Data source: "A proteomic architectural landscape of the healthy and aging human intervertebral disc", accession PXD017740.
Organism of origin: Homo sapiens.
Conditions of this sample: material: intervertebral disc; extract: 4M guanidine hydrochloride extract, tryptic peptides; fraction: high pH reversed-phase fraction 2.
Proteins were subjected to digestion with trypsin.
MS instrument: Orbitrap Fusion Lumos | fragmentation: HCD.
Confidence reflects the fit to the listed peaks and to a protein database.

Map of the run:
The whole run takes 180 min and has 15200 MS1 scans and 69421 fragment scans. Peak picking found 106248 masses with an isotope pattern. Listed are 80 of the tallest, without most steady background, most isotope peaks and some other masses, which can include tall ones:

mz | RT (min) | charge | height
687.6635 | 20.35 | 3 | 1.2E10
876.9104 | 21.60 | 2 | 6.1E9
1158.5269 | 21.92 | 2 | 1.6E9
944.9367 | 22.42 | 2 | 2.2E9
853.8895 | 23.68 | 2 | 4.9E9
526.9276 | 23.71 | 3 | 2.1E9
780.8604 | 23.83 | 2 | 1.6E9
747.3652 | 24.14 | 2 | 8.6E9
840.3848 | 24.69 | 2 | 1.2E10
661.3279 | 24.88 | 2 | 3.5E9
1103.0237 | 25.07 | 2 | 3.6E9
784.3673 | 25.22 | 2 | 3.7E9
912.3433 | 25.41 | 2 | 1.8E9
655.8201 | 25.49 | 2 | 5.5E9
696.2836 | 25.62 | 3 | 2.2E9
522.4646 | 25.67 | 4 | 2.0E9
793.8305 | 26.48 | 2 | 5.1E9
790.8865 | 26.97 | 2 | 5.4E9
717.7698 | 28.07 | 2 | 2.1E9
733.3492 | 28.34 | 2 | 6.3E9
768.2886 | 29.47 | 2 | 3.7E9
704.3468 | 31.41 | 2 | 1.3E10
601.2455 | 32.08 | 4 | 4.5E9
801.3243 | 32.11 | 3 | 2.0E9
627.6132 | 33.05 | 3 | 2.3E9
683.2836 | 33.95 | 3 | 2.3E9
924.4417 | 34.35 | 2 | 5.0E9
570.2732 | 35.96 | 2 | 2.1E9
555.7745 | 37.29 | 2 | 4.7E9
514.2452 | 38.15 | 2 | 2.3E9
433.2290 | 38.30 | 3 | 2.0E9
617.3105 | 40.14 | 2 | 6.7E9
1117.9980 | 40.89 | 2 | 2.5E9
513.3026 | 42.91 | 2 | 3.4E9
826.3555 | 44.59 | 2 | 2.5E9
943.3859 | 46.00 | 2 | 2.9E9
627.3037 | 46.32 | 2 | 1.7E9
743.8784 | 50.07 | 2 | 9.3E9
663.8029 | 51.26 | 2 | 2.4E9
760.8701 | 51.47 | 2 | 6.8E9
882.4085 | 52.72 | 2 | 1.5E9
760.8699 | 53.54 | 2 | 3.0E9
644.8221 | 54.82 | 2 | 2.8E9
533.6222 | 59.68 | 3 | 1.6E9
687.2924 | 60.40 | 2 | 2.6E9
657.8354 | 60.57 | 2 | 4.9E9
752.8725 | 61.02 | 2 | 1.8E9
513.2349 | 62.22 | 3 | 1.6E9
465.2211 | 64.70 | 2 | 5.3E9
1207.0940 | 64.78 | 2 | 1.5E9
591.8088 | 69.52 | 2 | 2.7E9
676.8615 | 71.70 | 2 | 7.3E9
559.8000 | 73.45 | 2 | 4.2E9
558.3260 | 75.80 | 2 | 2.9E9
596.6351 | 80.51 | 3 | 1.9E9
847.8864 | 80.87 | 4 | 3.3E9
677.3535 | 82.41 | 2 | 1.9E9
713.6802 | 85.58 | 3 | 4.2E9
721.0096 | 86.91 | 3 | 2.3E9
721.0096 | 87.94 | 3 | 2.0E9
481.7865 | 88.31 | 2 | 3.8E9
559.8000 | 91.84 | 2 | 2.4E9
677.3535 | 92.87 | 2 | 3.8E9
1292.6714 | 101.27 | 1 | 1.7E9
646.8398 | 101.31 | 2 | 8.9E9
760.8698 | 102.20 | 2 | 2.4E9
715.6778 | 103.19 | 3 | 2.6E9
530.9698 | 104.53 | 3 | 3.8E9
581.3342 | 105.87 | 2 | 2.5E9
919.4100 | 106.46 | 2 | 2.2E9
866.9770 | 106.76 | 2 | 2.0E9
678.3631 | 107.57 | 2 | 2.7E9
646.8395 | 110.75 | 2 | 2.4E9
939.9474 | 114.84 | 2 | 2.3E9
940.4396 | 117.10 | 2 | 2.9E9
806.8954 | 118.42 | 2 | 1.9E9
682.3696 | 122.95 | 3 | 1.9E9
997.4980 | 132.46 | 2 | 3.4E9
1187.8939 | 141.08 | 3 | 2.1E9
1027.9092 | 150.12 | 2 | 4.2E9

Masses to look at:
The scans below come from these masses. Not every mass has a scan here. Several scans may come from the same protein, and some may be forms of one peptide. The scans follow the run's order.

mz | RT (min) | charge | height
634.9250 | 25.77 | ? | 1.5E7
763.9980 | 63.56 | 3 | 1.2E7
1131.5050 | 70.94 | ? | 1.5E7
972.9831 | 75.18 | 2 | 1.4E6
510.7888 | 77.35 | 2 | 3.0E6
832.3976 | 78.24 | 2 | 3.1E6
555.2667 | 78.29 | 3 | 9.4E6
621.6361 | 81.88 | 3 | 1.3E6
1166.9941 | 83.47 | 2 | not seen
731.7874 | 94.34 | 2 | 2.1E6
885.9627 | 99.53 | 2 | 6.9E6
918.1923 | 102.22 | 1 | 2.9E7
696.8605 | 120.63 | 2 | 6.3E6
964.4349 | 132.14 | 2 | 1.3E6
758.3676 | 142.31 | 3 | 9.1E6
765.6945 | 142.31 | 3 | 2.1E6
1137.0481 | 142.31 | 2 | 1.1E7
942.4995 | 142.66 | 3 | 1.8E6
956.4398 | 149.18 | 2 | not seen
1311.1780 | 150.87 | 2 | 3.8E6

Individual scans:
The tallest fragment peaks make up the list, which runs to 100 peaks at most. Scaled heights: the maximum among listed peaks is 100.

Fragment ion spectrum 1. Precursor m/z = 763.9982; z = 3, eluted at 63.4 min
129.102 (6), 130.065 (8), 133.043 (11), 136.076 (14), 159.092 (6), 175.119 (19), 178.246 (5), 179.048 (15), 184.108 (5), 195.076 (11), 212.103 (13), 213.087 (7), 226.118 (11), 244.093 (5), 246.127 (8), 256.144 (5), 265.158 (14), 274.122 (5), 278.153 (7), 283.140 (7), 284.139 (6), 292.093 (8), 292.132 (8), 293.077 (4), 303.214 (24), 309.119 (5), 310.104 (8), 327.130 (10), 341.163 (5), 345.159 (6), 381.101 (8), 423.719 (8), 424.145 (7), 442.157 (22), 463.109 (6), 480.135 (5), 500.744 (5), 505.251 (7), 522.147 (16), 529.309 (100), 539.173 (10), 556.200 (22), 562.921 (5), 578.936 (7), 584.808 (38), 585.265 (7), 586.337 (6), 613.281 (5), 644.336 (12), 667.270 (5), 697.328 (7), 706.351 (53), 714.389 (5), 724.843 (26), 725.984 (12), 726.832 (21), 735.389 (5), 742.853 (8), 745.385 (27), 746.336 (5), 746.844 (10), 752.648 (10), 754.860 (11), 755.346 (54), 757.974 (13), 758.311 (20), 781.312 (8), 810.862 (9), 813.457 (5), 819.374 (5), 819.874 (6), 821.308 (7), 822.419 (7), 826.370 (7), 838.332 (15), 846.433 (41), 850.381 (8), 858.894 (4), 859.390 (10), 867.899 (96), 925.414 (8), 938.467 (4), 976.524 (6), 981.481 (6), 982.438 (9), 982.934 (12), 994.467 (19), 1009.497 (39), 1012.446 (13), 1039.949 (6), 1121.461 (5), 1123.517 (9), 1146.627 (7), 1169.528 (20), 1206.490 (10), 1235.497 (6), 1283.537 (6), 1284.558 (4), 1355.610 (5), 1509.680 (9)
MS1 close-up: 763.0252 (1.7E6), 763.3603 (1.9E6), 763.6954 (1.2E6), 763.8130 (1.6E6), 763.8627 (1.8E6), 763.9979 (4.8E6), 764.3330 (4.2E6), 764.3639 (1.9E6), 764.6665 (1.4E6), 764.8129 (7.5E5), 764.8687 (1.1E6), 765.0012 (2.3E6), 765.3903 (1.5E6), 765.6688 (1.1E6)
Sequences that fit:
  NPDNDPQGPWC[Carbamidomethyl]YTTDPEKR (0.99)
From: Plasminogen (PLG, P00747)
Identified fragments: y4 at 529.309 | y14++ at 867.899 | y12++ at 755.346 | y7 at 846.433 | y8 at 1009.497 | y6 at 745.385 | y2 at 303.214 | internal-PDND at 442.157 | b5 at 556.200 | y11++ at 726.832 | y9 at 1169.528 | y1 at 175.119 | b8 at 838.332 | y4++ at 265.158 | imm Y at 136.076 | b2 at 212.103 | y5 at 644.336 | y16++ isotope at 982.934 | y18+++ at 725.984 | internal-PQ at 226.118 | imm C(cam) at 133.043 | b2-NH3 at 195.076 | b3 at 327.130 | y14-NH3++ at 859.390 | b5-NH3 at 539.173 | y13-NH3++ at 810.862 | y16++ at 982.438 | y12 at 1509.680 | b7 at 781.312 | b3-NH3 at 310.104 | y15++ at 925.414 | y7++ at 423.719 | y9++ at 585.265 | y8++ at 505.251 | b8-NH3 at 821.308 | internal-PD at 213.087 | b4-NH3 at 424.145 | internal-PQG at 283.140 | y17++ at 1039.949 | imm W at 159.092 | internal-PW at 284.139 | y13++ isotope at 819.874 | a2 at 184.108 | internal-PW-CO at 256.144 | y10 at 1355.610 | y12-H2O++ at 746.336 | b3-H2O at 309.119 | b10 at 1121.461 | internal-PDNDPQ at 667.270 | y13++ at 819.374 | internal-GPW at 341.163 | y14-H2O++ at 858.894

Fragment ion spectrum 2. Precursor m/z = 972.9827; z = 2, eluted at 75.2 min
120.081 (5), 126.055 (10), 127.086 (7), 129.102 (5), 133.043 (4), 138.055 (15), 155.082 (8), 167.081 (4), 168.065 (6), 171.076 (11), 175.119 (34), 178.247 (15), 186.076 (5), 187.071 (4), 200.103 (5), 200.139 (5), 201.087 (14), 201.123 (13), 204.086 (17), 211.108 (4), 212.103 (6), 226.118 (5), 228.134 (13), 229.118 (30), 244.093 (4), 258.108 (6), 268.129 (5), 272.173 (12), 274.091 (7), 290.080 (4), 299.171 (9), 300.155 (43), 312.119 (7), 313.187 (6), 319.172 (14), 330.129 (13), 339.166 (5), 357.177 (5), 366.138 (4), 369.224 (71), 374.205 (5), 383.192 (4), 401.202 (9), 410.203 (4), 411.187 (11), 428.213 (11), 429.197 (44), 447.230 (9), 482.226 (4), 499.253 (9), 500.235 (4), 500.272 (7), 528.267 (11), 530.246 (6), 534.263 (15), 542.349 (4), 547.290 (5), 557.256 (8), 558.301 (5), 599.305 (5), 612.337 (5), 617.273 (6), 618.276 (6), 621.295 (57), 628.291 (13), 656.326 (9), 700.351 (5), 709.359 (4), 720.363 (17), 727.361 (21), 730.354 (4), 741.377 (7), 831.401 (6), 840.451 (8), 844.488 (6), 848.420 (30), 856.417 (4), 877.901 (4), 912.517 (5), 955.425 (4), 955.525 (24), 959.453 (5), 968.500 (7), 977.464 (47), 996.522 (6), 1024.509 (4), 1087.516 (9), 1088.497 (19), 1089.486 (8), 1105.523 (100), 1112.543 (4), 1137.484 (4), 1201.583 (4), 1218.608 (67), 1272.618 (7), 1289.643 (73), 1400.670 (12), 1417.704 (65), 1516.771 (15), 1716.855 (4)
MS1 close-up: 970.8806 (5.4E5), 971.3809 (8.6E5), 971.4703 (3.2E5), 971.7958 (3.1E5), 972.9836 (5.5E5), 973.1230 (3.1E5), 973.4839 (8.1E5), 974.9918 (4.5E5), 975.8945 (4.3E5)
Sequences that fit:
  VEAEVQAIQEQVSSQGSR (0.99)
From: EMILIN-3 (EMILIN3, Q9NT22)
Identified fragments: y10 at 1105.523 | y12 at 1289.643 | y11 at 1218.608 | y13 at 1417.704 | y6 at 621.295 | y9 at 977.464 | b4 at 429.197 | b3 at 300.155 | y1 at 175.119 | y8 at 848.420 | b2 at 229.118 | b7 at 727.361 | y10-NH3 at 1088.497 | y7 at 720.363 | y14 at 1516.771 | y5 at 534.263 | internal-EA at 201.087 | y3 at 319.172 | a2 at 201.123 | internal-EAE at 330.129 | internal-VQ at 228.134 | y13-NH3 at 1400.670 | b5 at 528.267 | b4-H2O at 411.187 | internal-AEVQ at 428.213 | b6 at 656.326 | a4 at 401.202 | y10-H2O at 1087.516 | internal-IQEQ at 499.253 | internal-VQA at 299.171 | y4 at 447.230 | b8 at 840.451 | a5 at 500.272 | internal-EAE-H2O at 312.119 | b9 at 968.500 | y12-NH3 at 1272.618 | internal-QAI at 313.187 | y8-NH3 at 831.401 | internal-QE at 258.108 | y9-H2O at 959.453 | internal-EVQ at 357.177 | internal-EVQ-H2O at 339.166 | y13-H2O++ at 700.351 | internal-QA at 200.103 | internal-VQ-CO at 200.139 | b2-H2O at 211.108 | y11-NH3 at 1201.583 | y16 at 1716.855 | y13++ at 709.359

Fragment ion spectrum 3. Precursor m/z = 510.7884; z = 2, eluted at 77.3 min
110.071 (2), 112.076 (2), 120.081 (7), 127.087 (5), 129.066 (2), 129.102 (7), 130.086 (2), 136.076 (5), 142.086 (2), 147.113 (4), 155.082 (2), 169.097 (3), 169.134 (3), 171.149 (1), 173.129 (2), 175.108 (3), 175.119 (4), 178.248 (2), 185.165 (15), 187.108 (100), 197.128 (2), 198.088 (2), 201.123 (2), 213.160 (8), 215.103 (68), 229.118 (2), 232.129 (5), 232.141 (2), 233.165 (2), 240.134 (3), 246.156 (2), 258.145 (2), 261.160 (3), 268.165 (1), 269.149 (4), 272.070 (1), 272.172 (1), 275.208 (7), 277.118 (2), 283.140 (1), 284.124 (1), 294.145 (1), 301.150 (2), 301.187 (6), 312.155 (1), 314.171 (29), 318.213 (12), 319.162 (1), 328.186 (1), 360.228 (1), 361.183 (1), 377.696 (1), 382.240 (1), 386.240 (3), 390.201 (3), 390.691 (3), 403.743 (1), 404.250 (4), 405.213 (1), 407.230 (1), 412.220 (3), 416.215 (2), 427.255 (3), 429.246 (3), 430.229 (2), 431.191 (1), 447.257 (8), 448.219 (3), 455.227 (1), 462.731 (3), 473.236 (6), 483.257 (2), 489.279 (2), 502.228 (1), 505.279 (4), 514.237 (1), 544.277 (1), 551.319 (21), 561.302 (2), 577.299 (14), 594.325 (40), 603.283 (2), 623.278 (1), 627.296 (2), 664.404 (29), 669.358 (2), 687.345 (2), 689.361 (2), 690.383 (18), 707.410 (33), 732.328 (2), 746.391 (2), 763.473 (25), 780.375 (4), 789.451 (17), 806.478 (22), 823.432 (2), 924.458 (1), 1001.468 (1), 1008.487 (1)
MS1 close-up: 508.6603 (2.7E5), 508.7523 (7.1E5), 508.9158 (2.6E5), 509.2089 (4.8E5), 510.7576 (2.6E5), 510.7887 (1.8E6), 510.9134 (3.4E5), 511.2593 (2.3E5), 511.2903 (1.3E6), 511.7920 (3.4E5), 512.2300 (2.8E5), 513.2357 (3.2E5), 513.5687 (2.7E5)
Sequences that fit:
  DVVLFEK[Carbamyl]K (0.90)
From: Plasminogen (PLG, P00747)
Identified fragments: a2 at 187.108 | b2 at 215.103 | y4 at 594.325 | y5 at 707.410 | b3 at 314.171 | y6 at 806.478 | y5-NH3 at 690.383 | y6-NH3 at 789.451 | internal-VL-CO at 185.165 | y4-NH3 at 577.299 | y2 at 318.213 | internal-VL at 213.160 | y3 at 447.257 | y1-H2O at 129.102 | imm F at 120.081 | y2-NH3 at 301.187 | y1 at 147.113 | internal-FEK[Carbamyl] at 448.219 | y3-H2O at 429.246 | b4 at 427.255 | internal-LF at 261.160 | internal-LFE at 390.201 | y3-NH3 at 430.229 | internal-FE at 277.118 | internal-LF-CO at 233.165 | y1-NH3 at 130.086 | internal-EK[Carbamyl] at 301.150 | internal-LFEK[Carbamyl] at 561.302 | internal-VLF at 360.228 | y6++ at 403.743 | internal-EK[Carbamyl]-H2O at 283.140

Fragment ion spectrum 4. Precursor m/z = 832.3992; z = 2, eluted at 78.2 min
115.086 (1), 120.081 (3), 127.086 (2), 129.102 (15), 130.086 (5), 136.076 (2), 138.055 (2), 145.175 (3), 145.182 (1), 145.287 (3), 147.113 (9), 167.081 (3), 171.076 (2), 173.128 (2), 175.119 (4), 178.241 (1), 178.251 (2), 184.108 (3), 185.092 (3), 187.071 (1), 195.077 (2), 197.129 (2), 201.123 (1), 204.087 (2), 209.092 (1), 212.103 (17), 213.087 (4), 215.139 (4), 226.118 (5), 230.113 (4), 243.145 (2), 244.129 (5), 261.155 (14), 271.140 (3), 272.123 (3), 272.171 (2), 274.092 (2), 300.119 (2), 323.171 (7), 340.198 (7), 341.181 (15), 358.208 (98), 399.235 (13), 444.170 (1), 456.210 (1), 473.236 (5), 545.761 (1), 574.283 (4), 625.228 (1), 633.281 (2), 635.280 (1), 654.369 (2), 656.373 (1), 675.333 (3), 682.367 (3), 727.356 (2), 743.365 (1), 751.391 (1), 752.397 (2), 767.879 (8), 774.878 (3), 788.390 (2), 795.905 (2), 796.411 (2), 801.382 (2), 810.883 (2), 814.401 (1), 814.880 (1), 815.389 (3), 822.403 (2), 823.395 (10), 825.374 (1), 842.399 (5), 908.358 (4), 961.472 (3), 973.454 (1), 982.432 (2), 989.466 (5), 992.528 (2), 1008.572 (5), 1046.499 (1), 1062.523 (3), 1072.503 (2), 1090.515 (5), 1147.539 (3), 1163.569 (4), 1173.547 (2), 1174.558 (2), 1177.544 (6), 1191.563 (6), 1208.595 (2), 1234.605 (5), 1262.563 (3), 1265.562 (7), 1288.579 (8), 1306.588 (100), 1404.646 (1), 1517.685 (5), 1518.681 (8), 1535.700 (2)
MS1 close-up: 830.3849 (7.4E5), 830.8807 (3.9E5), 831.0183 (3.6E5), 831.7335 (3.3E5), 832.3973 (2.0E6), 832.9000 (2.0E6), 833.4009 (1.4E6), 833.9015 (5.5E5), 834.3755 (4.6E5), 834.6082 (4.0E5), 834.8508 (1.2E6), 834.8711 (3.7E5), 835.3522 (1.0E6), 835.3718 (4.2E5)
Sequences that fit:
  ELRPWC[Carbamidomethyl]FTTDPNK (0.99)
From: Plasminogen (PLG, P00747)
Identified fragments: b10 at 1306.588 | y3 at 358.208 | internal-PN at 212.103 | y1-H2O at 129.102 | y3-NH3 at 341.181 | y2 at 261.155 | b3 at 399.235 | prec-H2O++ at 823.395 | y1 at 147.113 | b10-H2O at 1288.579 | y12++ at 767.879 | b12 isotope at 1518.681 | y3-H2O at 340.198 | y10 at 1265.562 | b9 at 1191.563 | y4 at 473.236 | b8 at 1090.515 | b7 at 989.466 | y1-NH3 at 130.086 | y2-NH3 at 244.129 | b6 at 842.399 | b12 at 1517.685 | internal-DP at 213.087 | a9 at 1163.569 | a2 at 215.139 | y5 at 574.283 | a7 at 961.472 | a8 at 1062.523 | y6 at 675.333 | b5 at 682.367 | internal-DP-CO at 185.092 | imm F at 120.081 | internal-PN-CO at 184.108 | y10++ at 633.281 | y8 at 982.432 | b9-H2O isotope at 1174.558 | b9-H2O at 1173.547 | y7 at 822.403 | a5 at 654.369 | b8-H2O at 1072.503 | y2-H2O at 243.145 | b8++ at 545.761 | a6 at 814.401 | internal-PWC[Carbamidomethyl] at 444.170 | y11-NH3 at 1404.646 | y4-NH3 at 456.210 | b6-NH3 at 825.374

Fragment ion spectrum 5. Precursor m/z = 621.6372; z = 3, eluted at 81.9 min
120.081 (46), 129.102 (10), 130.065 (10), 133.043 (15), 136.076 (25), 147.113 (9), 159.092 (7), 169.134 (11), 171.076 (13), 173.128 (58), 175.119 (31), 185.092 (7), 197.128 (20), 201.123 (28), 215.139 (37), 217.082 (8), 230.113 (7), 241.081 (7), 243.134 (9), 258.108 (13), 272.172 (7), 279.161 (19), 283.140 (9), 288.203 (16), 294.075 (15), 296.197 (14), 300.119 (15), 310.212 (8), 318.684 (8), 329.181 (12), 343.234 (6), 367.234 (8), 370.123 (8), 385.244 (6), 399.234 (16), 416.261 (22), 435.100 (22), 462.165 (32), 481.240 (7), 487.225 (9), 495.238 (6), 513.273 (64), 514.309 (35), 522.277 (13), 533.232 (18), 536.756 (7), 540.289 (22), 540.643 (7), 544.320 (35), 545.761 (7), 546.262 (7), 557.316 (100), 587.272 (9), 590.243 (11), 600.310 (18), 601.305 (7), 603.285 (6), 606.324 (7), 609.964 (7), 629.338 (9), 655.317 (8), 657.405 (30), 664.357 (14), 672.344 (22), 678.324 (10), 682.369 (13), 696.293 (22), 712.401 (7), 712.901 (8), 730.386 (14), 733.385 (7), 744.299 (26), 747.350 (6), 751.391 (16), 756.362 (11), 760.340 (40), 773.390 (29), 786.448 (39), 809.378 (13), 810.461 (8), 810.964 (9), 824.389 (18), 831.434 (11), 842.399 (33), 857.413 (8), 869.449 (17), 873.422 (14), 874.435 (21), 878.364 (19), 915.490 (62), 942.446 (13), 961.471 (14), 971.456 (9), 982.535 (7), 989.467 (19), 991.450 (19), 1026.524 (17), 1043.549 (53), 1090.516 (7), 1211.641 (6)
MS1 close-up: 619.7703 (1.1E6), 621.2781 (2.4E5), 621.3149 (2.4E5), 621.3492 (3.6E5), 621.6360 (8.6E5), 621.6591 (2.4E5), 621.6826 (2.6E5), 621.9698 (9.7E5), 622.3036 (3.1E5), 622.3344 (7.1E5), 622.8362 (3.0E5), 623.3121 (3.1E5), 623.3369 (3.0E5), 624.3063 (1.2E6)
Compared with scan 4, this peptide measures about 199.11 Da heavier. The peaks in common include scan 4's b3, b5, b6, b7, b8 and b8++. Shifted by that mass: that scan's y3 to 557.316 (y4 here), y4 to 672.344 (y5 here), y5 to 773.390 (y6 here), y6 to 874.435 (y7 here).
Sequences that fit:
  ELRPWC[Carbamidomethyl]FTTDPNK[Carbamyl]R (0.90)
From: Plasminogen (PLG, P00747)
Identified fragments: y4 at 557.316 | imm F at 120.081 | a2 at 215.139 | b6 at 842.399 | y1 at 175.119 | y6 at 773.390 | y4-NH3 at 540.289 | y5 at 672.344 | y7 at 874.435 | y4++ at 279.161 | b7 at 989.467 | b6-H2O at 824.389 | b3 at 399.234 | imm C(cam) at 133.043 | a7 at 961.471 | b5-H2O at 664.357 | b5 at 682.369 | y6-NH3 at 756.362 | b7-H2O at 971.456 | b2 at 243.134 | y5-NH3 at 655.317 | y7-NH3 at 857.413 | b8++ isotope at 546.262 | b8++ at 545.761 | imm W at 159.092 | b8-H2O++ at 536.756 | b8 at 1090.516 | b7++ at 495.238

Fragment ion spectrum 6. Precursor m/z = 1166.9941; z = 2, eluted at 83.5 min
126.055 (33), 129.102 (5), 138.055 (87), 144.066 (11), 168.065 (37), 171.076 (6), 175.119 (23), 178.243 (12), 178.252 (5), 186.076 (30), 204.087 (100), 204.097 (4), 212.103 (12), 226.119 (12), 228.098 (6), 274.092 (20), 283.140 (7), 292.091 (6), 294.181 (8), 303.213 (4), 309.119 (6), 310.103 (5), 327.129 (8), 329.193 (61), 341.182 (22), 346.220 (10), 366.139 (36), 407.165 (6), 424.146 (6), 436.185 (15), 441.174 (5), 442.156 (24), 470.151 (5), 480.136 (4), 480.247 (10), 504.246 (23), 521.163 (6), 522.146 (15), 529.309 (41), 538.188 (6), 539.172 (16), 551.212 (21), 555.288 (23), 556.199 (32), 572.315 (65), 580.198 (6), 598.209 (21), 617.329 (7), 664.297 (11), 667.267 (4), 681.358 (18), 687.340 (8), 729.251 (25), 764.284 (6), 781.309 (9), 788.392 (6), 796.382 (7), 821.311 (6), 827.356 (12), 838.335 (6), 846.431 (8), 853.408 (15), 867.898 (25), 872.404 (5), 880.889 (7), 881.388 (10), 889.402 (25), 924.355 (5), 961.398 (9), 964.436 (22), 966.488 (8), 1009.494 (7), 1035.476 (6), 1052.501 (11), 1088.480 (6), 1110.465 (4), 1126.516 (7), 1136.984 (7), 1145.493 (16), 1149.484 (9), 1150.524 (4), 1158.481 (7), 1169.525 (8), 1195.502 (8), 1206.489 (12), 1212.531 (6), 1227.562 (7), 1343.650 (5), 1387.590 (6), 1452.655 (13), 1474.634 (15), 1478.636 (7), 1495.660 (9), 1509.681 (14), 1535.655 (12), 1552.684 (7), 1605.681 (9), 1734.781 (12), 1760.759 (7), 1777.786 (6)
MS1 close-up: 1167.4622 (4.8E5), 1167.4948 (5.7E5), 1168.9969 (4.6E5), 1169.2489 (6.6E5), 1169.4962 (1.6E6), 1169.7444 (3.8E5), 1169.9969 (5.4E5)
Relative to scan 1, this peptide measures about 43.00 Da heavier. The peaks in common include scan 1's b2, b3, b5, b7, b8 and y1. Moved by the same mass: that scan's y2 to 346.220, y4 to 572.315, y5 to 687.340, y6 to 788.392, y8 to 1052.501.
Sequences that fit:
  NPDNDPQGPWC[Carbamidomethyl]YTTDPEK[Carbamyl]R (0.80)
  something unlisted (0.20)
From: Plasminogen (PLG, P00747), if the peptide is right
Identified fragments: y4 at 572.315 | y2-NH3 at 329.193 | b5 at 556.199 | y14++ at 889.402 | internal-PDND at 442.156 | y1 at 175.119 | y4-NH3 at 555.288 | b5-NH3 at 539.172 | b2 at 212.103 | y12-NH3 at 1535.655 | y8 at 1052.501 | y14-NH3++ isotope at 881.388 | y2 at 346.220 | b7 at 781.309 | y11 at 1495.660 | b3 at 327.129 | y5 at 687.340 | y9-NH3 at 1195.502 | y12 at 1552.684 | y14-NH3 at 1760.759 | prec-NH3++ at 1158.481 | y14-NH3++ at 880.889 | internal-PQG at 283.140 | y11-NH3 at 1478.636 | b4-NH3 at 424.146 | y14 at 1777.786 | b5-H2O at 538.188 | b3-H2O at 309.119 | b8 at 838.335 | y6 at 788.392 | y8-NH3 at 1035.476 | b7-NH3 at 764.284 | b8-NH3 at 821.311 | y9 at 1212.531 | b3-NH3 at 310.103 | b4 at 441.174 | y7-NH3 at 872.404 | internal-PDNDPQ at 667.267

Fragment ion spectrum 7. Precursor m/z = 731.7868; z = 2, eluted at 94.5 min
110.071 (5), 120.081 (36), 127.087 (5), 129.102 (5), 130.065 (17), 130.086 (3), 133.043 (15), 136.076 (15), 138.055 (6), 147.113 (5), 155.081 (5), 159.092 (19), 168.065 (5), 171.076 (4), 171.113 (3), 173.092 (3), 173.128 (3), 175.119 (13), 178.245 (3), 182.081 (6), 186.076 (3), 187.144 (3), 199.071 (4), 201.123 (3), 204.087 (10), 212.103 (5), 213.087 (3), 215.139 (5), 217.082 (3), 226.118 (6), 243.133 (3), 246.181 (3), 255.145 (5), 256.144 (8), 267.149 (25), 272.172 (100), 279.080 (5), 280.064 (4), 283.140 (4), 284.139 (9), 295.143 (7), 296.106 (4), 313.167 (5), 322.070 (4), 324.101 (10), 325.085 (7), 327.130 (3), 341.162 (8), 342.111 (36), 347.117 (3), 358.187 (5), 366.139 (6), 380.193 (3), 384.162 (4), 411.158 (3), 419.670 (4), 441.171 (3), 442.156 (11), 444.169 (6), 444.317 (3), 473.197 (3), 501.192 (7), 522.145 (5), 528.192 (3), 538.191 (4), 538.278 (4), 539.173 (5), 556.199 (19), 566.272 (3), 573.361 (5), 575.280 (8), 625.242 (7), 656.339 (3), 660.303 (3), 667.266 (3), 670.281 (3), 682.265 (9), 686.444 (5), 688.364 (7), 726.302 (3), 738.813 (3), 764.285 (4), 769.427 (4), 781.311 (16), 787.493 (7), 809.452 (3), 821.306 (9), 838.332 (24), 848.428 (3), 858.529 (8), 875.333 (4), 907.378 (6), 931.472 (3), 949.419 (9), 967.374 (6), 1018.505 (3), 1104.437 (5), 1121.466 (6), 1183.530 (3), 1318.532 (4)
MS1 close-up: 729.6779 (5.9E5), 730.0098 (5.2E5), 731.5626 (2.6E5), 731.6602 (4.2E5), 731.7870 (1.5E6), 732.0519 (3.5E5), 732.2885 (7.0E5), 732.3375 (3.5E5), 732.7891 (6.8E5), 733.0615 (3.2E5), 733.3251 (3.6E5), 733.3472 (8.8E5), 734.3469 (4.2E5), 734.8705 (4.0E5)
Compared with scan 1, this peptide measures about 827.41 Da lighter. Shared peaks include scan 1's b2, b3, b5, b7, b8 and b10. Shifted by that mass: scan 1's y8 to 182.081 (y1 here), y9 to 342.111 (y2 here), y10 to 528.192 (y3 here), y12 to 682.265 (y5 here).
Sequences that fit:
  NPDNDPQGPWC[Carbamidomethyl]Y (0.99)
From: Plasminogen (PLG, P00747)
Identified fragments: y2 at 342.111 | b8 at 838.332 | b5 at 556.199 | imm W at 159.092 | b7 at 781.311 | imm C(cam) at 133.043 | imm Y at 136.076 | internal-PDND at 442.156 | y2-H2O at 324.101 | b8-NH3 at 821.306 | y5 at 682.265 | internal-GPW at 341.162 | y4 at 625.242 | internal-GPWC[Carbamidomethyl] at 501.192 | y7 at 907.378 | b10 at 1121.466 | y1 at 182.081 | internal-PWC[Carbamidomethyl] at 444.169 | b2 at 212.103 | b5-NH3 at 539.173 | b10-NH3 at 1104.437 | internal-PQG at 283.140 | b7-NH3 at 764.285 | b5-H2O at 538.191 | internal-PQGPW at 566.272 | y3 at 528.192 | b3 at 327.130 | internal-PQGP at 380.193 | internal-PDNDPQ at 667.266 | internal-PQGPWC[Carbamidomethyl] at 726.302 | b4 at 441.171

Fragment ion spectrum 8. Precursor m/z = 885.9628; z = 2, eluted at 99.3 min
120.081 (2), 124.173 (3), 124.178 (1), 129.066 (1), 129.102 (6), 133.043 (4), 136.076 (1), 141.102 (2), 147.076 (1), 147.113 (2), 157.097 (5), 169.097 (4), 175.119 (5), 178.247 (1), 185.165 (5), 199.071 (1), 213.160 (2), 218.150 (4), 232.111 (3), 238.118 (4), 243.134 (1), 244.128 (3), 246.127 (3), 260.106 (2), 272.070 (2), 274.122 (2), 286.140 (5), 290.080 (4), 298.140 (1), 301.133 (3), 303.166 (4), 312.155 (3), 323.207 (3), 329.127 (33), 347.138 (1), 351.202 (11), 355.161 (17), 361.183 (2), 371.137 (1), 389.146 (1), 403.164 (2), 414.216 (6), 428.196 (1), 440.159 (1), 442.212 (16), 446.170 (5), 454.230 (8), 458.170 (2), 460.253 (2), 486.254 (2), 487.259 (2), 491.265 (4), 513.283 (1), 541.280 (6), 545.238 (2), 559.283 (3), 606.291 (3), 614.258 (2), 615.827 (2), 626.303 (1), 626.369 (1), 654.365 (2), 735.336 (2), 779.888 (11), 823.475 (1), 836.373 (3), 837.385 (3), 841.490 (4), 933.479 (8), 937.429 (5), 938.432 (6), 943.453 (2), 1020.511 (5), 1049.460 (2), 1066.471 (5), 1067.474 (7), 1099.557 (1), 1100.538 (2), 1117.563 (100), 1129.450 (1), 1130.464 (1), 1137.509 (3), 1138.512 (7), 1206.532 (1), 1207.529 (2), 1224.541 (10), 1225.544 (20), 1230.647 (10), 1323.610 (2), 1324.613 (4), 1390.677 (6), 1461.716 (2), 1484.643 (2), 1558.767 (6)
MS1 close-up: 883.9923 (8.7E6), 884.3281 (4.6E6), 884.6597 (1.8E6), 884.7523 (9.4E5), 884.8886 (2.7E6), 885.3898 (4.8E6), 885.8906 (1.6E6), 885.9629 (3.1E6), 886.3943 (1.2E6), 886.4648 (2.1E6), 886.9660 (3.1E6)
Sequences that fit:
  VIPAC[Carbamidomethyl]LPSPNYVVADR (0.99)
From: Plasminogen (PLG, P00747)
Identified fragments: y10 at 1117.563 | internal-PAC[Carbamidomethyl] at 329.127 | internal-IPAC[Carbamidomethyl] at 442.212 | y14++ at 779.888 | y11 at 1230.647 | y8 at 933.479 | b5 at 541.280 | y14 at 1558.767 | y12 at 1390.677 | internal-VAD at 286.140 | y9 at 1020.511 | a2 at 185.165 | y1 at 175.119 | imm C(cam) at 133.043 | y10++ at 559.283 | y13 at 1461.716 | y3 at 361.183 | b6 at 654.365 | y4 at 460.253 | b2 at 213.160 | y10-NH3 at 1100.538 | y11++ at 615.827 | y10-H2O at 1099.557 | imm Y at 136.076 | a5 at 513.283 | a6 at 626.369

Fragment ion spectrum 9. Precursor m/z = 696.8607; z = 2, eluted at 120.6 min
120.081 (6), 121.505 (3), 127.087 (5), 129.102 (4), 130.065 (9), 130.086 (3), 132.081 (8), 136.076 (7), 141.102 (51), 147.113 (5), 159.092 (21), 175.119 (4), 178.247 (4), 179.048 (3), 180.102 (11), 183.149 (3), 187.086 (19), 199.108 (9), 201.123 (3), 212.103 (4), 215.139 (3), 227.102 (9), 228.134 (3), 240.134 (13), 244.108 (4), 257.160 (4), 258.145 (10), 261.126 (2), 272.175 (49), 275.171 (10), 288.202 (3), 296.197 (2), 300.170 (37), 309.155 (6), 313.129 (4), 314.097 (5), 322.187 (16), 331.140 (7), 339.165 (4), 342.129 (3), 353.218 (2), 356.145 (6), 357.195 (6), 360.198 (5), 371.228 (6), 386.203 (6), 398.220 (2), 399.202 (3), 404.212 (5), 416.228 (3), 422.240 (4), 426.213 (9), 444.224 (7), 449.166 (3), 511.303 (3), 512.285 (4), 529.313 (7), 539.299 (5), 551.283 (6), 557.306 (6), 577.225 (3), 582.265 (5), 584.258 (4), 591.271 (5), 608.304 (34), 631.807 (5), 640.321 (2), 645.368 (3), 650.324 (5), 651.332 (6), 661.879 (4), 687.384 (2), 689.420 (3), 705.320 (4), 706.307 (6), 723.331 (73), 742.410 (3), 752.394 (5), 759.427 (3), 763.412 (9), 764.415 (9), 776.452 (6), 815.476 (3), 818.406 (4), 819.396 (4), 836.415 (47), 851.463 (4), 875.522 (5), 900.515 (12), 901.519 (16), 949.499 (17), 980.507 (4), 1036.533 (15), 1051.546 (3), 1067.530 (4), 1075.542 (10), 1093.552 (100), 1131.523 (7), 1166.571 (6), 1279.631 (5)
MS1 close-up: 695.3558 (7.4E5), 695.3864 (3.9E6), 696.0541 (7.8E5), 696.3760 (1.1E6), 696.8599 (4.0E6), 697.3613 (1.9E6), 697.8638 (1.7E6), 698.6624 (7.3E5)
Sequences that fit:
  LWGSLLDGFEQK (0.99)
From: EMILIN-3 (EMILIN3, Q9NT22)
Identified fragments: y10 at 1093.552 | y6 at 723.331 | a2 at 272.175 | y7 at 836.415 | b2 at 300.170 | y5 at 608.304 | imm W at 159.092 | y8 at 949.499 | y9 at 1036.533 | y2-NH3 at 258.145 | y10-H2O at 1075.542 | y2 at 275.171 | b4-H2O at 426.213 | a5 at 529.313 | internal-WGS at 331.140 | b4 at 444.224 | y4 at 551.283 | imm F at 120.081 | b3 at 357.195 | y3-H2O at 386.203 | y6-NH3 at 706.307 | internal-GSLL at 371.228 | b5 at 557.306 | b5-H2O at 539.299 | y5-NH3 at 591.271 | y1 at 147.113 | y3 at 404.212 | y11 at 1279.631 | y11-NH3++ at 631.807 | y1-H2O at 129.102 | y2-H2O at 257.160 | internal-WGS-H2O at 313.129 | y7-H2O at 818.406 | y7-NH3 at 819.396 | internal-WG at 244.108 | y6-H2O at 705.320 | internal-SL at 201.123 | internal-DGFE at 449.166 | a4 at 416.228 | y1-NH3 at 130.086 | y11++ at 640.321

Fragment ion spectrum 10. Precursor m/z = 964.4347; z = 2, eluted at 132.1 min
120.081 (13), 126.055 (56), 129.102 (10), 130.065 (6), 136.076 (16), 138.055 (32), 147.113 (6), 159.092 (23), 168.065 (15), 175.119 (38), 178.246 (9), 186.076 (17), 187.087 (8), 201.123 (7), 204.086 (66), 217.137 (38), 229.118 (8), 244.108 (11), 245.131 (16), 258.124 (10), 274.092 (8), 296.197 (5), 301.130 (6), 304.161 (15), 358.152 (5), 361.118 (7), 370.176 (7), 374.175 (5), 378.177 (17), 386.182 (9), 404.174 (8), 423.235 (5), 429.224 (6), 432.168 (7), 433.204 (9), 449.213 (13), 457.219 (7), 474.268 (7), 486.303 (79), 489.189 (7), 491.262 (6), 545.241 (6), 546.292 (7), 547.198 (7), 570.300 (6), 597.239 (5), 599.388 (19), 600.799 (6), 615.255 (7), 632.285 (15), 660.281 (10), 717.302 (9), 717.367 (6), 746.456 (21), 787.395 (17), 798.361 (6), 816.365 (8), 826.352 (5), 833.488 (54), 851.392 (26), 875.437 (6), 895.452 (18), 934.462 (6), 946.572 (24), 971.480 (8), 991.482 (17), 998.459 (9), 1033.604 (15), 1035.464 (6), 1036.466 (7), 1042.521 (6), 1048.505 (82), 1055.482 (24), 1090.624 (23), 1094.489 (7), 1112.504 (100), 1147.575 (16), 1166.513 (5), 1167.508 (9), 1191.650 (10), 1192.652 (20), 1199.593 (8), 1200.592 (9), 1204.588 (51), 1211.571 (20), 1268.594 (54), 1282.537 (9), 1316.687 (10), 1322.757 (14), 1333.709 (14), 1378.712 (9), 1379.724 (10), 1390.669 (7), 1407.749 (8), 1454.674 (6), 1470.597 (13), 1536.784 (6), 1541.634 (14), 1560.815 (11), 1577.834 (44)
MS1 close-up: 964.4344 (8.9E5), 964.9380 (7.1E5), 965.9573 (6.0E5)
Sequences that fit:
  LDMGGWGVGGFGTM[Oxidation]LEER (0.99)
From: EMILIN-3 (EMILIN3, Q9NT22)
Identified fragments: y10 at 1112.504 | y10-CH4SO at 1048.505 | y12 at 1268.594 | y12-CH4SO at 1204.588 | y1 at 175.119 | y7 at 851.392 | y9 at 1055.482 | imm W at 159.092 | y11 at 1211.571 | y9-CH4SO at 991.482 | y7-CH4SO at 787.395 | y11-CH4SO at 1147.575 | y2 at 304.161 | a6 at 632.285 | imm F at 120.081 | b6 at 660.281 | y8 at 998.459 | b7 at 717.302 | y3 at 433.204 | b2 at 229.118 | b8 at 816.365 | y13-CH4SO at 1390.669 | y4 at 546.292 | a2 at 201.123 | internal-DMGG at 361.118 | y10-H2O at 1094.489 | internal-MGGW at 432.168 | internal-GGW at 301.130 | y8-CH4SO at 934.462 | b8-H2O at 798.361 | y13 at 1454.674 | internal-GGWG at 358.152

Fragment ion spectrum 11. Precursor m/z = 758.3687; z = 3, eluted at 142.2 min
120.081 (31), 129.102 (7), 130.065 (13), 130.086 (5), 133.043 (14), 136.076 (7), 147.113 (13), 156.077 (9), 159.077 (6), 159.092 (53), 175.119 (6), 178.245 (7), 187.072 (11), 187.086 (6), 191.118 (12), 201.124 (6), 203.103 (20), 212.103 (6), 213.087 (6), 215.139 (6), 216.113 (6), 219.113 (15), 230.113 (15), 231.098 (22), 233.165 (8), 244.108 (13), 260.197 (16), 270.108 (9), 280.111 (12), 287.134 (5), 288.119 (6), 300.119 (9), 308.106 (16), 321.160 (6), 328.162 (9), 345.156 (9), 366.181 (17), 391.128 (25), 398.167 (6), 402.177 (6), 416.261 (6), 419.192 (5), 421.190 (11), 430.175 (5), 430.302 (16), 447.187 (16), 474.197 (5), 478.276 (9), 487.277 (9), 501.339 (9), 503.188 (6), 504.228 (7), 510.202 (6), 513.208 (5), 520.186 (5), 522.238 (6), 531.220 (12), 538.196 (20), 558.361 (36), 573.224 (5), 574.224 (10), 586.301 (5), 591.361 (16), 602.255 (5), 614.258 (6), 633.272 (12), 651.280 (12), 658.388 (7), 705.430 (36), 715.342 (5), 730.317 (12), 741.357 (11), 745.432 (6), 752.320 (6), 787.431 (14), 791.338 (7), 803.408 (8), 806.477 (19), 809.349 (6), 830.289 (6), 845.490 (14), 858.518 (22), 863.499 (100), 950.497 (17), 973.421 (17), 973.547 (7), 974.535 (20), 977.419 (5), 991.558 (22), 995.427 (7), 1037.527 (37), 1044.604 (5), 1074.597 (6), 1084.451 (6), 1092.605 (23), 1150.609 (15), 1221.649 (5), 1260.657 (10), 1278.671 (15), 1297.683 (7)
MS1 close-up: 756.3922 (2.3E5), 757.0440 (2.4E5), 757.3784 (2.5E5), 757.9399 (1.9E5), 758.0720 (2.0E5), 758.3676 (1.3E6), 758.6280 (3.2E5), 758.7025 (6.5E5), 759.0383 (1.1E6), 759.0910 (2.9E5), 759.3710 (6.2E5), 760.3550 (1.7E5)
Sequences that fit:
  TEC[Carbamidomethyl]FITGWGETQGTFGAGLLK (0.99)
From: Plasminogen (PLG, P00747)
Identified fragments: y9 at 863.499 | imm W at 159.092 | y6 at 558.361 | y7 at 705.430 | imm F at 120.081 | b3 at 391.128 | y11 at 1092.605 | y10 at 991.558 | b2 at 231.098 | y10-NH3 at 974.535 | a2 at 203.103 | b4 at 538.196 | y8 at 806.477 | internal-C[Carbamidomethyl]F at 308.106 | y4 at 430.302 | y2 at 260.197 | y13 at 1278.671 | internal-TQ at 230.113 | y9-H2O at 845.490 | imm C(cam) at 133.043 | y1 at 147.113 | internal-GW at 244.108 | internal-C[Carbamidomethyl]F-CO at 280.111 | b5 at 651.280 | b5-H2O at 633.272 | internal-C[Carbamidomethyl]FI at 421.190 | internal-GE at 187.072 | y13-H2O at 1260.657 | internal-GET-H2O at 270.108 | y5 at 501.339 | internal-TGW at 345.156 | y10-H2O++ at 487.277 | b8 at 995.427 | b7-H2O at 791.338 | y1-H2O at 129.102 | y10-H2O at 973.547 | a4 at 510.202 | internal-TGWG at 402.177 | internal-GET at 288.119 | b2-H2O at 213.087 | y11-H2O at 1074.597 | b7 at 809.349 | internal-IT at 215.139 | internal-GW-CO at 216.113 | internal-C[Carbamidomethyl]FIT at 522.238 | internal-TQ-H2O at 212.103 | internal-TG at 159.077 | internal-TQG at 287.134 | b8-H2O at 977.419 | b4-H2O at 520.186 | y12 at 1221.649 | internal-GWGE at 430.175 | internal-WGET at 474.197 | y1-NH3 at 130.086

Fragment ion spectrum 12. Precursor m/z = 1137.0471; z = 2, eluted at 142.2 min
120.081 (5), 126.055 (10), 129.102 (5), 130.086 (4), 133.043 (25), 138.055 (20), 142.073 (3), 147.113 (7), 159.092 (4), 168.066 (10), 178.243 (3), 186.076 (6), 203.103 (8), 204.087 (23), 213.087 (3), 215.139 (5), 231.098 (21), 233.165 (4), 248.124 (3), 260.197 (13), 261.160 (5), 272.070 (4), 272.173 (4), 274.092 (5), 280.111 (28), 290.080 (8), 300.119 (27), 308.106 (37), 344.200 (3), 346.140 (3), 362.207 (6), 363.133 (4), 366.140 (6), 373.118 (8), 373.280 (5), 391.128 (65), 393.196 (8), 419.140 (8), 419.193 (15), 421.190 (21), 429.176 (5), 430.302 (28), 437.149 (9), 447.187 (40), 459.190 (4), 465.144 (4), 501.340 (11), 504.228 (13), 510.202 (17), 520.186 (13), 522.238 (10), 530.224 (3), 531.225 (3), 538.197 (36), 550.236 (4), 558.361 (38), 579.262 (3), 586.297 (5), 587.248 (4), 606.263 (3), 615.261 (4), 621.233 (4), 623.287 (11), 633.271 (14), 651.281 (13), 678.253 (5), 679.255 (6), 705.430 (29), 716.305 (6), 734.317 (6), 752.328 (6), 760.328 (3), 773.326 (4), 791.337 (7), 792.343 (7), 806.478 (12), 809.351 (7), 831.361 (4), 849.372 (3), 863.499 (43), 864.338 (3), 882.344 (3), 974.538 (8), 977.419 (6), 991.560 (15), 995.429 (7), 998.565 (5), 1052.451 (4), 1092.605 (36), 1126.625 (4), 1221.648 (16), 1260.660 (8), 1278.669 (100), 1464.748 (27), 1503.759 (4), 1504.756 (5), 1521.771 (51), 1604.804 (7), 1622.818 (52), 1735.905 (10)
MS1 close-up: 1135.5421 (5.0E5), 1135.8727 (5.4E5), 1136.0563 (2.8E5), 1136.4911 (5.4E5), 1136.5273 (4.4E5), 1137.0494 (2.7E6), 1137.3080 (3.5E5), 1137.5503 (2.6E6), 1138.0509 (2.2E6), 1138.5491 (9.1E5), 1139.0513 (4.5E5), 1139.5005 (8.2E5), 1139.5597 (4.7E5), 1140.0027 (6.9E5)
Same neutral mass as scan 11, at another charge and at about the same time. Shared peaks include that scan's y6, y7, y8, y9, y10, y11, y12 and y13.
Sequences that fit:
  TEC[Carbamidomethyl]FITGWGETQGTFGAGLLK (0.99)
From: Plasminogen (PLG, P00747)
Identified fragments: y13 at 1278.669 | b3 at 391.128 | y16 at 1622.818 | y15 at 1521.771 | y9 at 863.499 | y6 at 558.361 | internal-C[Carbamidomethyl]F at 308.106 | b4 at 538.197 | y11 at 1092.605 | y7 at 705.430 | internal-C[Carbamidomethyl]F-CO at 280.111 | y4 at 430.302 | y14 at 1464.748 | imm C(cam) at 133.043 | b2 at 231.098 | internal-C[Carbamidomethyl]FI at 421.190 | a4 at 510.202 | y12 at 1221.648 | y10 at 991.560 | b5-H2O at 633.271 | b5 at 651.281 | y2 at 260.197 | b4-H2O at 520.186 | y8 at 806.478 | y5 at 501.340 | a5 at 623.287 | y17 at 1735.905 | internal-C[Carbamidomethyl]FIT at 522.238 | internal-EC[Carbamidomethyl]F at 437.149 | b3-H2O at 373.118 | a2 at 203.103 | y10-NH3 at 974.538 | y13-H2O at 1260.660 | internal-EC[Carbamidomethyl] at 290.080 | internal-EC[Carbamidomethyl]F-H2O at 419.140 | y1 at 147.113 | y16-H2O at 1604.804 | b7-H2O at 791.337 | b8 at 995.429 | b7 at 809.351 | b6 at 752.328 | b8-H2O at 977.419 | b6-H2O at 734.317 | internal-FIT at 362.207 | imm F at 120.081 | y1-H2O at 129.102 | internal-IT at 215.139 | y15-NH3 at 1504.756 | y3 at 373.280 | internal-FI at 261.160 | internal-FI-CO at 233.165 | a3 at 363.133 | imm W at 159.092 | b9 at 1052.451 | y15-H2O at 1503.759 | y1-NH3 at 130.086 | internal-EC[Carbamidomethyl]FI at 550.236 | internal-EC[Carbamidomethyl]-H2O at 272.070 | b2-H2O at 213.087 | internal-FIT-H2O at 344.200

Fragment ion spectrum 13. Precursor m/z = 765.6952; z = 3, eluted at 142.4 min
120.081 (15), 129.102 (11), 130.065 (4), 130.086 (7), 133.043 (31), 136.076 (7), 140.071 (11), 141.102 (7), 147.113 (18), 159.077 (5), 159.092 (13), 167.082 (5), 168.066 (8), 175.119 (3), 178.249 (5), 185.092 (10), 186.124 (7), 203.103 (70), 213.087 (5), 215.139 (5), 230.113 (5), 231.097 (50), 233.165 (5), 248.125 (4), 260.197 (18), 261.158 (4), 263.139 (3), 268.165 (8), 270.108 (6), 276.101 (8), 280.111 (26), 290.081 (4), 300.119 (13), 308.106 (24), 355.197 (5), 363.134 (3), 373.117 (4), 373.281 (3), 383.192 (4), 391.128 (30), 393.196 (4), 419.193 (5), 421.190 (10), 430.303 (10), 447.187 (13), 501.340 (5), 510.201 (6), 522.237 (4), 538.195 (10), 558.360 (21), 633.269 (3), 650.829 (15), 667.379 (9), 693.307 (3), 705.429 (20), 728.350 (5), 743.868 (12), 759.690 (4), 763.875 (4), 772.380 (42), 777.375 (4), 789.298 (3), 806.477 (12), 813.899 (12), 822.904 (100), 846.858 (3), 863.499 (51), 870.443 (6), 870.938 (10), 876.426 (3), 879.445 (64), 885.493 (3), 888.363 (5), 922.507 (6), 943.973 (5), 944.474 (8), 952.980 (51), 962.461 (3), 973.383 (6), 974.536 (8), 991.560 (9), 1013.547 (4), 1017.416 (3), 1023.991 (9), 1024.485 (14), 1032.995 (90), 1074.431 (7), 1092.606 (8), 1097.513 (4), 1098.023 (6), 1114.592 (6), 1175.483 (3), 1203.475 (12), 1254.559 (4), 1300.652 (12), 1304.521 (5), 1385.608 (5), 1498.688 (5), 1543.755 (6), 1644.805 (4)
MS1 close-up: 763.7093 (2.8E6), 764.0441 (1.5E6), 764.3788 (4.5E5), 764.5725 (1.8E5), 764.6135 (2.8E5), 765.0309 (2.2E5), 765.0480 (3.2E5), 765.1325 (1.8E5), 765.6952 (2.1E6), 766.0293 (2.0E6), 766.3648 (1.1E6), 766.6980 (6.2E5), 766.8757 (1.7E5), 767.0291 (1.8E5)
Compared with scan 11, this peptide measures about 21.98 Da heavier. Shared peaks include that scan's y4, y5, y6, y7, y8, y9, y10 and y11. Moved by the same mass: scan 11's y13 to 1300.652.
Sequences that fit:
  TEC[Carbamidomethyl]FITGWGETQGTFGAGLLK and a sodium ion in place of a proton (+21.982 Da), position not fixed by the fragments (0.90)
From: Plasminogen (PLG, P00747)
Identified fragments: y16++ at 822.904 | y19++ at 1032.995 | a2 at 203.103 | y17++ at 879.445 | y18++ at 952.980 | y9 at 863.499 | b2 at 231.097 | y15++ at 772.380 | imm C(cam) at 133.043 | b3 at 391.128 | internal-C[Carbamidomethyl]F-CO at 280.111 | internal-C[Carbamidomethyl]F at 308.106 | y6 at 558.360 | y7 at 705.429 | y2 at 260.197 | y1 at 147.113 | imm F at 120.081 | y13++ at 650.829 | y19-NH3++ at 1024.485 | imm W at 159.092 | b10 at 1203.475 | y16-H2O++ at 813.899 | y8 at 806.477 | y14++ at 743.868 | y13 at 1300.652 | y1-H2O at 129.102 | y4 at 430.303 | b4 at 538.195 | y17-NH3++ at 870.938 | internal-C[Carbamidomethyl]FI at 421.190 | y19-H2O++ at 1023.991 | y10 at 991.560 | y18-NH3++ at 944.474 | y11 at 1092.606 | y10-NH3 at 974.536 | y1-NH3 at 130.086 | y15 at 1543.755 | y20++ isotope at 1098.023 | y17-H2O++ at 870.443 | a4 at 510.201 | y18-H2O++ at 943.973 | b2-H2O at 213.087 | internal-TG at 159.077 | b11 at 1304.521 | internal-TQ at 230.113 | internal-IT at 215.139 | y5 at 501.340 | internal-FI-CO at 233.165 | prec-H2O+++ at 759.690 | internal-C[Carbamidomethyl]FIT at 522.237 | internal-EC[Carbamidomethyl] at 290.081 | y16 at 1644.805 | internal-FI at 261.158 | b3-H2O at 373.117 | y20++ at 1097.513 | b5-H2O at 633.269 | y3 at 373.281 | a3 at 363.134 | a10 at 1175.483

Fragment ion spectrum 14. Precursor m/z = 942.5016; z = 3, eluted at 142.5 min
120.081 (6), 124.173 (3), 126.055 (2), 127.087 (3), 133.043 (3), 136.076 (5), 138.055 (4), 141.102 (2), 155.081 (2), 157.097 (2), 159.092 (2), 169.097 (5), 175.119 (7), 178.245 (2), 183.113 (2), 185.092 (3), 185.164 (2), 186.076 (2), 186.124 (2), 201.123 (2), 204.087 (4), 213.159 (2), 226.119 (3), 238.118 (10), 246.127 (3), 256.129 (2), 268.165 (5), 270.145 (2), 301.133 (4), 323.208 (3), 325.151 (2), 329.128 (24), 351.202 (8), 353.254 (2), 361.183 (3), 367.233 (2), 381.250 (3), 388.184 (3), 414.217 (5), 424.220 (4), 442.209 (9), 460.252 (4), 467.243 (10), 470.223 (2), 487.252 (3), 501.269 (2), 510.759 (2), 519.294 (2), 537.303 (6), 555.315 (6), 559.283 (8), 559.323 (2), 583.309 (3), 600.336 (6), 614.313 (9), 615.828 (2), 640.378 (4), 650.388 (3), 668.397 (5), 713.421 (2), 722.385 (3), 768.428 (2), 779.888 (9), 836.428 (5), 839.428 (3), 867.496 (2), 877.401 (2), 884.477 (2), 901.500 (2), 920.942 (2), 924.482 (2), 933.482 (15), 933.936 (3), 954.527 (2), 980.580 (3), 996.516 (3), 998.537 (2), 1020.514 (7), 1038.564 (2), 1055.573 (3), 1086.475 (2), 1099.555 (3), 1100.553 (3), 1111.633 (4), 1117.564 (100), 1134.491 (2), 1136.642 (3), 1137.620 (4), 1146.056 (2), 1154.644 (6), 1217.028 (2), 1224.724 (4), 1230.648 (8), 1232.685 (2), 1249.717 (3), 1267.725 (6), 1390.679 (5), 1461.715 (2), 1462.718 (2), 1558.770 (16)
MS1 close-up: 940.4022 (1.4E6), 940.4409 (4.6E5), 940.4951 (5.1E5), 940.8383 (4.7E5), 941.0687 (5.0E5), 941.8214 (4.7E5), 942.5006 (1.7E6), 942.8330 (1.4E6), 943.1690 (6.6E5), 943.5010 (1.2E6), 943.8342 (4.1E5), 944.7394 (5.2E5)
Sequences that fit: no reliable match

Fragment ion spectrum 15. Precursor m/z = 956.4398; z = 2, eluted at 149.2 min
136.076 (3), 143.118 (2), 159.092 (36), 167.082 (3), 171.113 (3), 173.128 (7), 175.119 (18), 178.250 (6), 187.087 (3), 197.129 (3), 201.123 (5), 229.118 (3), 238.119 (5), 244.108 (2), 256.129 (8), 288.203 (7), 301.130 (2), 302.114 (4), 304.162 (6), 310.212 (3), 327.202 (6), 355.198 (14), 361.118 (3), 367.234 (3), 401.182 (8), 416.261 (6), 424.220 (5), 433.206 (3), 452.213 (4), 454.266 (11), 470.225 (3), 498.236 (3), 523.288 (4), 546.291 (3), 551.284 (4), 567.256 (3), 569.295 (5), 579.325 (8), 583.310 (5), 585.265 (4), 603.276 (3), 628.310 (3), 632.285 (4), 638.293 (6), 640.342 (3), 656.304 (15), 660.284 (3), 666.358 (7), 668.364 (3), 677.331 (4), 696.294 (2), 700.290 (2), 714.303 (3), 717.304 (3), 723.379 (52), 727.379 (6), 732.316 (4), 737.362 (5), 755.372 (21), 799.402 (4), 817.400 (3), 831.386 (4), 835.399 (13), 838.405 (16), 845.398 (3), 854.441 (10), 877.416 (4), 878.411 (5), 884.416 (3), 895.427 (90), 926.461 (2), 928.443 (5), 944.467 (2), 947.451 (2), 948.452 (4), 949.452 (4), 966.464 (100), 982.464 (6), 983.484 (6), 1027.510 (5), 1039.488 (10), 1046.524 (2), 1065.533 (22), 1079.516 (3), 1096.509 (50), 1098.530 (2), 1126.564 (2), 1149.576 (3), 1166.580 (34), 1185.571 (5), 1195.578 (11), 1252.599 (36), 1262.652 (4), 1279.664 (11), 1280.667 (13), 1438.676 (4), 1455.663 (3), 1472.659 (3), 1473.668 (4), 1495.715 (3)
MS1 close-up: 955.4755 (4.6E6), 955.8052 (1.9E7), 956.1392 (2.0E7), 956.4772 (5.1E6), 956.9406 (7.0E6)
Compared with scan 10, this peptide measures about 15.99 Da lighter. The peaks in common include that scan's b2, b6, b7, y1, y2, y3 and y4. Moved by the same mass: that scan's y7 to 835.399, y8 to 982.464, y9 to 1039.488, y10 to 1096.509, y11 to 1195.578.
Sequences that fit:
  LDMGGWGVGGFGTMLEER (0.99)
From: EMILIN-3 (EMILIN3, Q9NT22)
Identified fragments: y10 at 1096.509 | imm W at 159.092 | y12 at 1252.599 | y1 at 175.119 | y7 at 835.399 | y11 at 1195.578 | y9 at 1039.488 | y2 at 304.162 | y8 at 982.464 | a2 at 201.123 | y13 at 1438.676 | y5 at 677.331 | a6 at 632.285 | y4 at 546.291 | b7 at 717.304 | b2 at 229.118 | y3 at 433.206 | y14 at 1495.715 | internal-DMGG at 361.118 | b6 at 660.284 | internal-GGW at 301.130

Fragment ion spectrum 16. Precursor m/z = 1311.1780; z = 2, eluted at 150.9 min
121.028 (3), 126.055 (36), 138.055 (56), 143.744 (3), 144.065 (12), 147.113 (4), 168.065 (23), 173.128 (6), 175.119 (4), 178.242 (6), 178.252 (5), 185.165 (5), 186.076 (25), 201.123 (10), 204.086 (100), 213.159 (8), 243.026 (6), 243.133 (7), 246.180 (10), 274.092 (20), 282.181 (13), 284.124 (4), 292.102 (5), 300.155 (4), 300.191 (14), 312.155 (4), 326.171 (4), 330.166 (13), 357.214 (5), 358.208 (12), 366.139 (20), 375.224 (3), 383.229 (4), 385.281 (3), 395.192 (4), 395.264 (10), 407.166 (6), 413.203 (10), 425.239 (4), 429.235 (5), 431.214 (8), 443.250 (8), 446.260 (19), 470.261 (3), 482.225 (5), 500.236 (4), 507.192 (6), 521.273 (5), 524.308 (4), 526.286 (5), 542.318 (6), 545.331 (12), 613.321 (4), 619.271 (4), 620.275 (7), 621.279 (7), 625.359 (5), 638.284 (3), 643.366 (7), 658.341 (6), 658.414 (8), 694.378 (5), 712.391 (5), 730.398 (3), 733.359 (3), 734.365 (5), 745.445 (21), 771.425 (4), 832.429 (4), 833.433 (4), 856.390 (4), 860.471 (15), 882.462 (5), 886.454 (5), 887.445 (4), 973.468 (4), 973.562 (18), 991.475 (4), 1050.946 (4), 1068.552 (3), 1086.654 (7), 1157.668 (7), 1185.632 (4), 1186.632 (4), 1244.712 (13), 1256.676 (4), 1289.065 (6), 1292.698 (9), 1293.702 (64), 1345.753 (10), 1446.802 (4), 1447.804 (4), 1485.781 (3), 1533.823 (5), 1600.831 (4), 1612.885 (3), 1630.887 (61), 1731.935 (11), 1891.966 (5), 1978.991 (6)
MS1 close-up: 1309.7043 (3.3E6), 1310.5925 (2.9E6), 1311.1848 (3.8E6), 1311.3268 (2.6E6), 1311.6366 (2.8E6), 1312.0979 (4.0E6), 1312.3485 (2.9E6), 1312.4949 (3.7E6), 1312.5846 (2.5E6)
Sequences that fit:
  LVSLETSC[Carbamidomethyl]TPSTTSAILDSLVAEVK (0.99)
From: EMILIN-3 (EMILIN3, Q9NT22)
Identified fragments: y16 at 1630.887 | y7 at 745.445 | y4 at 446.260 | y9 at 973.562 | y8 at 860.471 | b3 at 300.191 | y12 at 1244.712 | internal-SLE at 330.166 | b3-H2O at 282.181 | y5 at 545.331 | y17 at 1731.935 | y2 at 246.180 | y13 at 1345.753 | b4-H2O at 395.264 | internal-SLET at 431.214 | b2 at 213.159 | y6 at 658.414 | b6 at 643.366 | y11 at 1157.668 | b5 at 542.318 | y19 at 1978.991 | y4-NH3 at 429.235 | y3-H2O at 357.214 | a2 at 185.165 | y18 at 1891.966 | y15 at 1533.823 | b7-H2O at 712.391 | b6-H2O at 625.359 | y14 isotope at 1447.804 | y14 at 1446.802 | b9 at 991.475 | b9-H2O at 973.468 | y1 at 147.113 | internal-VAE at 300.155 | b5-H2O at 524.308 | internal-SLE-H2O at 312.155 | b7 at 730.398 | y3 at 375.224 | y16-H2O at 1612.885

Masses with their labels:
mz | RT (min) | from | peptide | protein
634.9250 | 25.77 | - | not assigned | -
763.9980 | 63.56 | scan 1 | NPDNDPQGPWC[Carbamidomethyl]YTTDPEKR | PLG
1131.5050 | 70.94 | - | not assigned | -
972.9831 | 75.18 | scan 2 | VEAEVQAIQEQVSSQGSR | EMILIN3
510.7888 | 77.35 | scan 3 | DVVLFEK[Carbamyl]K | PLG
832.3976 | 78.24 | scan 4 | ELRPWC[Carbamidomethyl]FTTDPNK | PLG
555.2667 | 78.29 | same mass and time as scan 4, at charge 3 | ELRPWC[Carbamidomethyl]FTTDPNK | PLG
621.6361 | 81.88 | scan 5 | ELRPWC[Carbamidomethyl]FTTDPNK[Carbamyl]R | PLG
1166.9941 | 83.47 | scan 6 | NPDNDPQGPWC[Carbamidomethyl]YTTDPEK[Carbamyl]R (uncertain) | PLG, if the peptide is right
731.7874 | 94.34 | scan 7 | NPDNDPQGPWC[Carbamidomethyl]Y | PLG
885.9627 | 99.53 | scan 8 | VIPAC[Carbamidomethyl]LPSPNYVVADR | PLG
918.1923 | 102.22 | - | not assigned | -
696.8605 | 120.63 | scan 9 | LWGSLLDGFEQK | EMILIN3
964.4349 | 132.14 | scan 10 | LDMGGWGVGGFGTM[Oxidation]LEER | EMILIN3
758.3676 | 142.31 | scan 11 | TEC[Carbamidomethyl]FITGWGETQGTFGAGLLK | PLG
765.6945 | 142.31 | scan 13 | TEC[Carbamidomethyl]FITGWGETQGTFGAGLLK plus a sodium ion in place of a proton (+21.982 Da), site not determined | PLG
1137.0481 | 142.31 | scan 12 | TEC[Carbamidomethyl]FITGWGETQGTFGAGLLK | PLG
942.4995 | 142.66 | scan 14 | not assigned | -
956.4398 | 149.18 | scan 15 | LDMGGWGVGGFGTMLEER | EMILIN3
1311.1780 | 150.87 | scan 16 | LVSLETSC[Carbamidomethyl]TPSTTSAILDSLVAEVK | EMILIN3

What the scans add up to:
- Scans 1, 3, 4, 5, 7, 8, 11, 12 and 13: 7 peptides of Plasminogen (PLG, P00747). These scans cover residues 90-97, 154-172, 240-253 and 681-717 of its 810 residues. Scan 6 may belong here too.
- Scans 2, 9, 10, 15 and 16: 4 peptides of EMILIN-3 (EMILIN3, Q9NT22). These scans cover residues 311-322, 456-473, 514-538 and 626-643 of its 766 residues.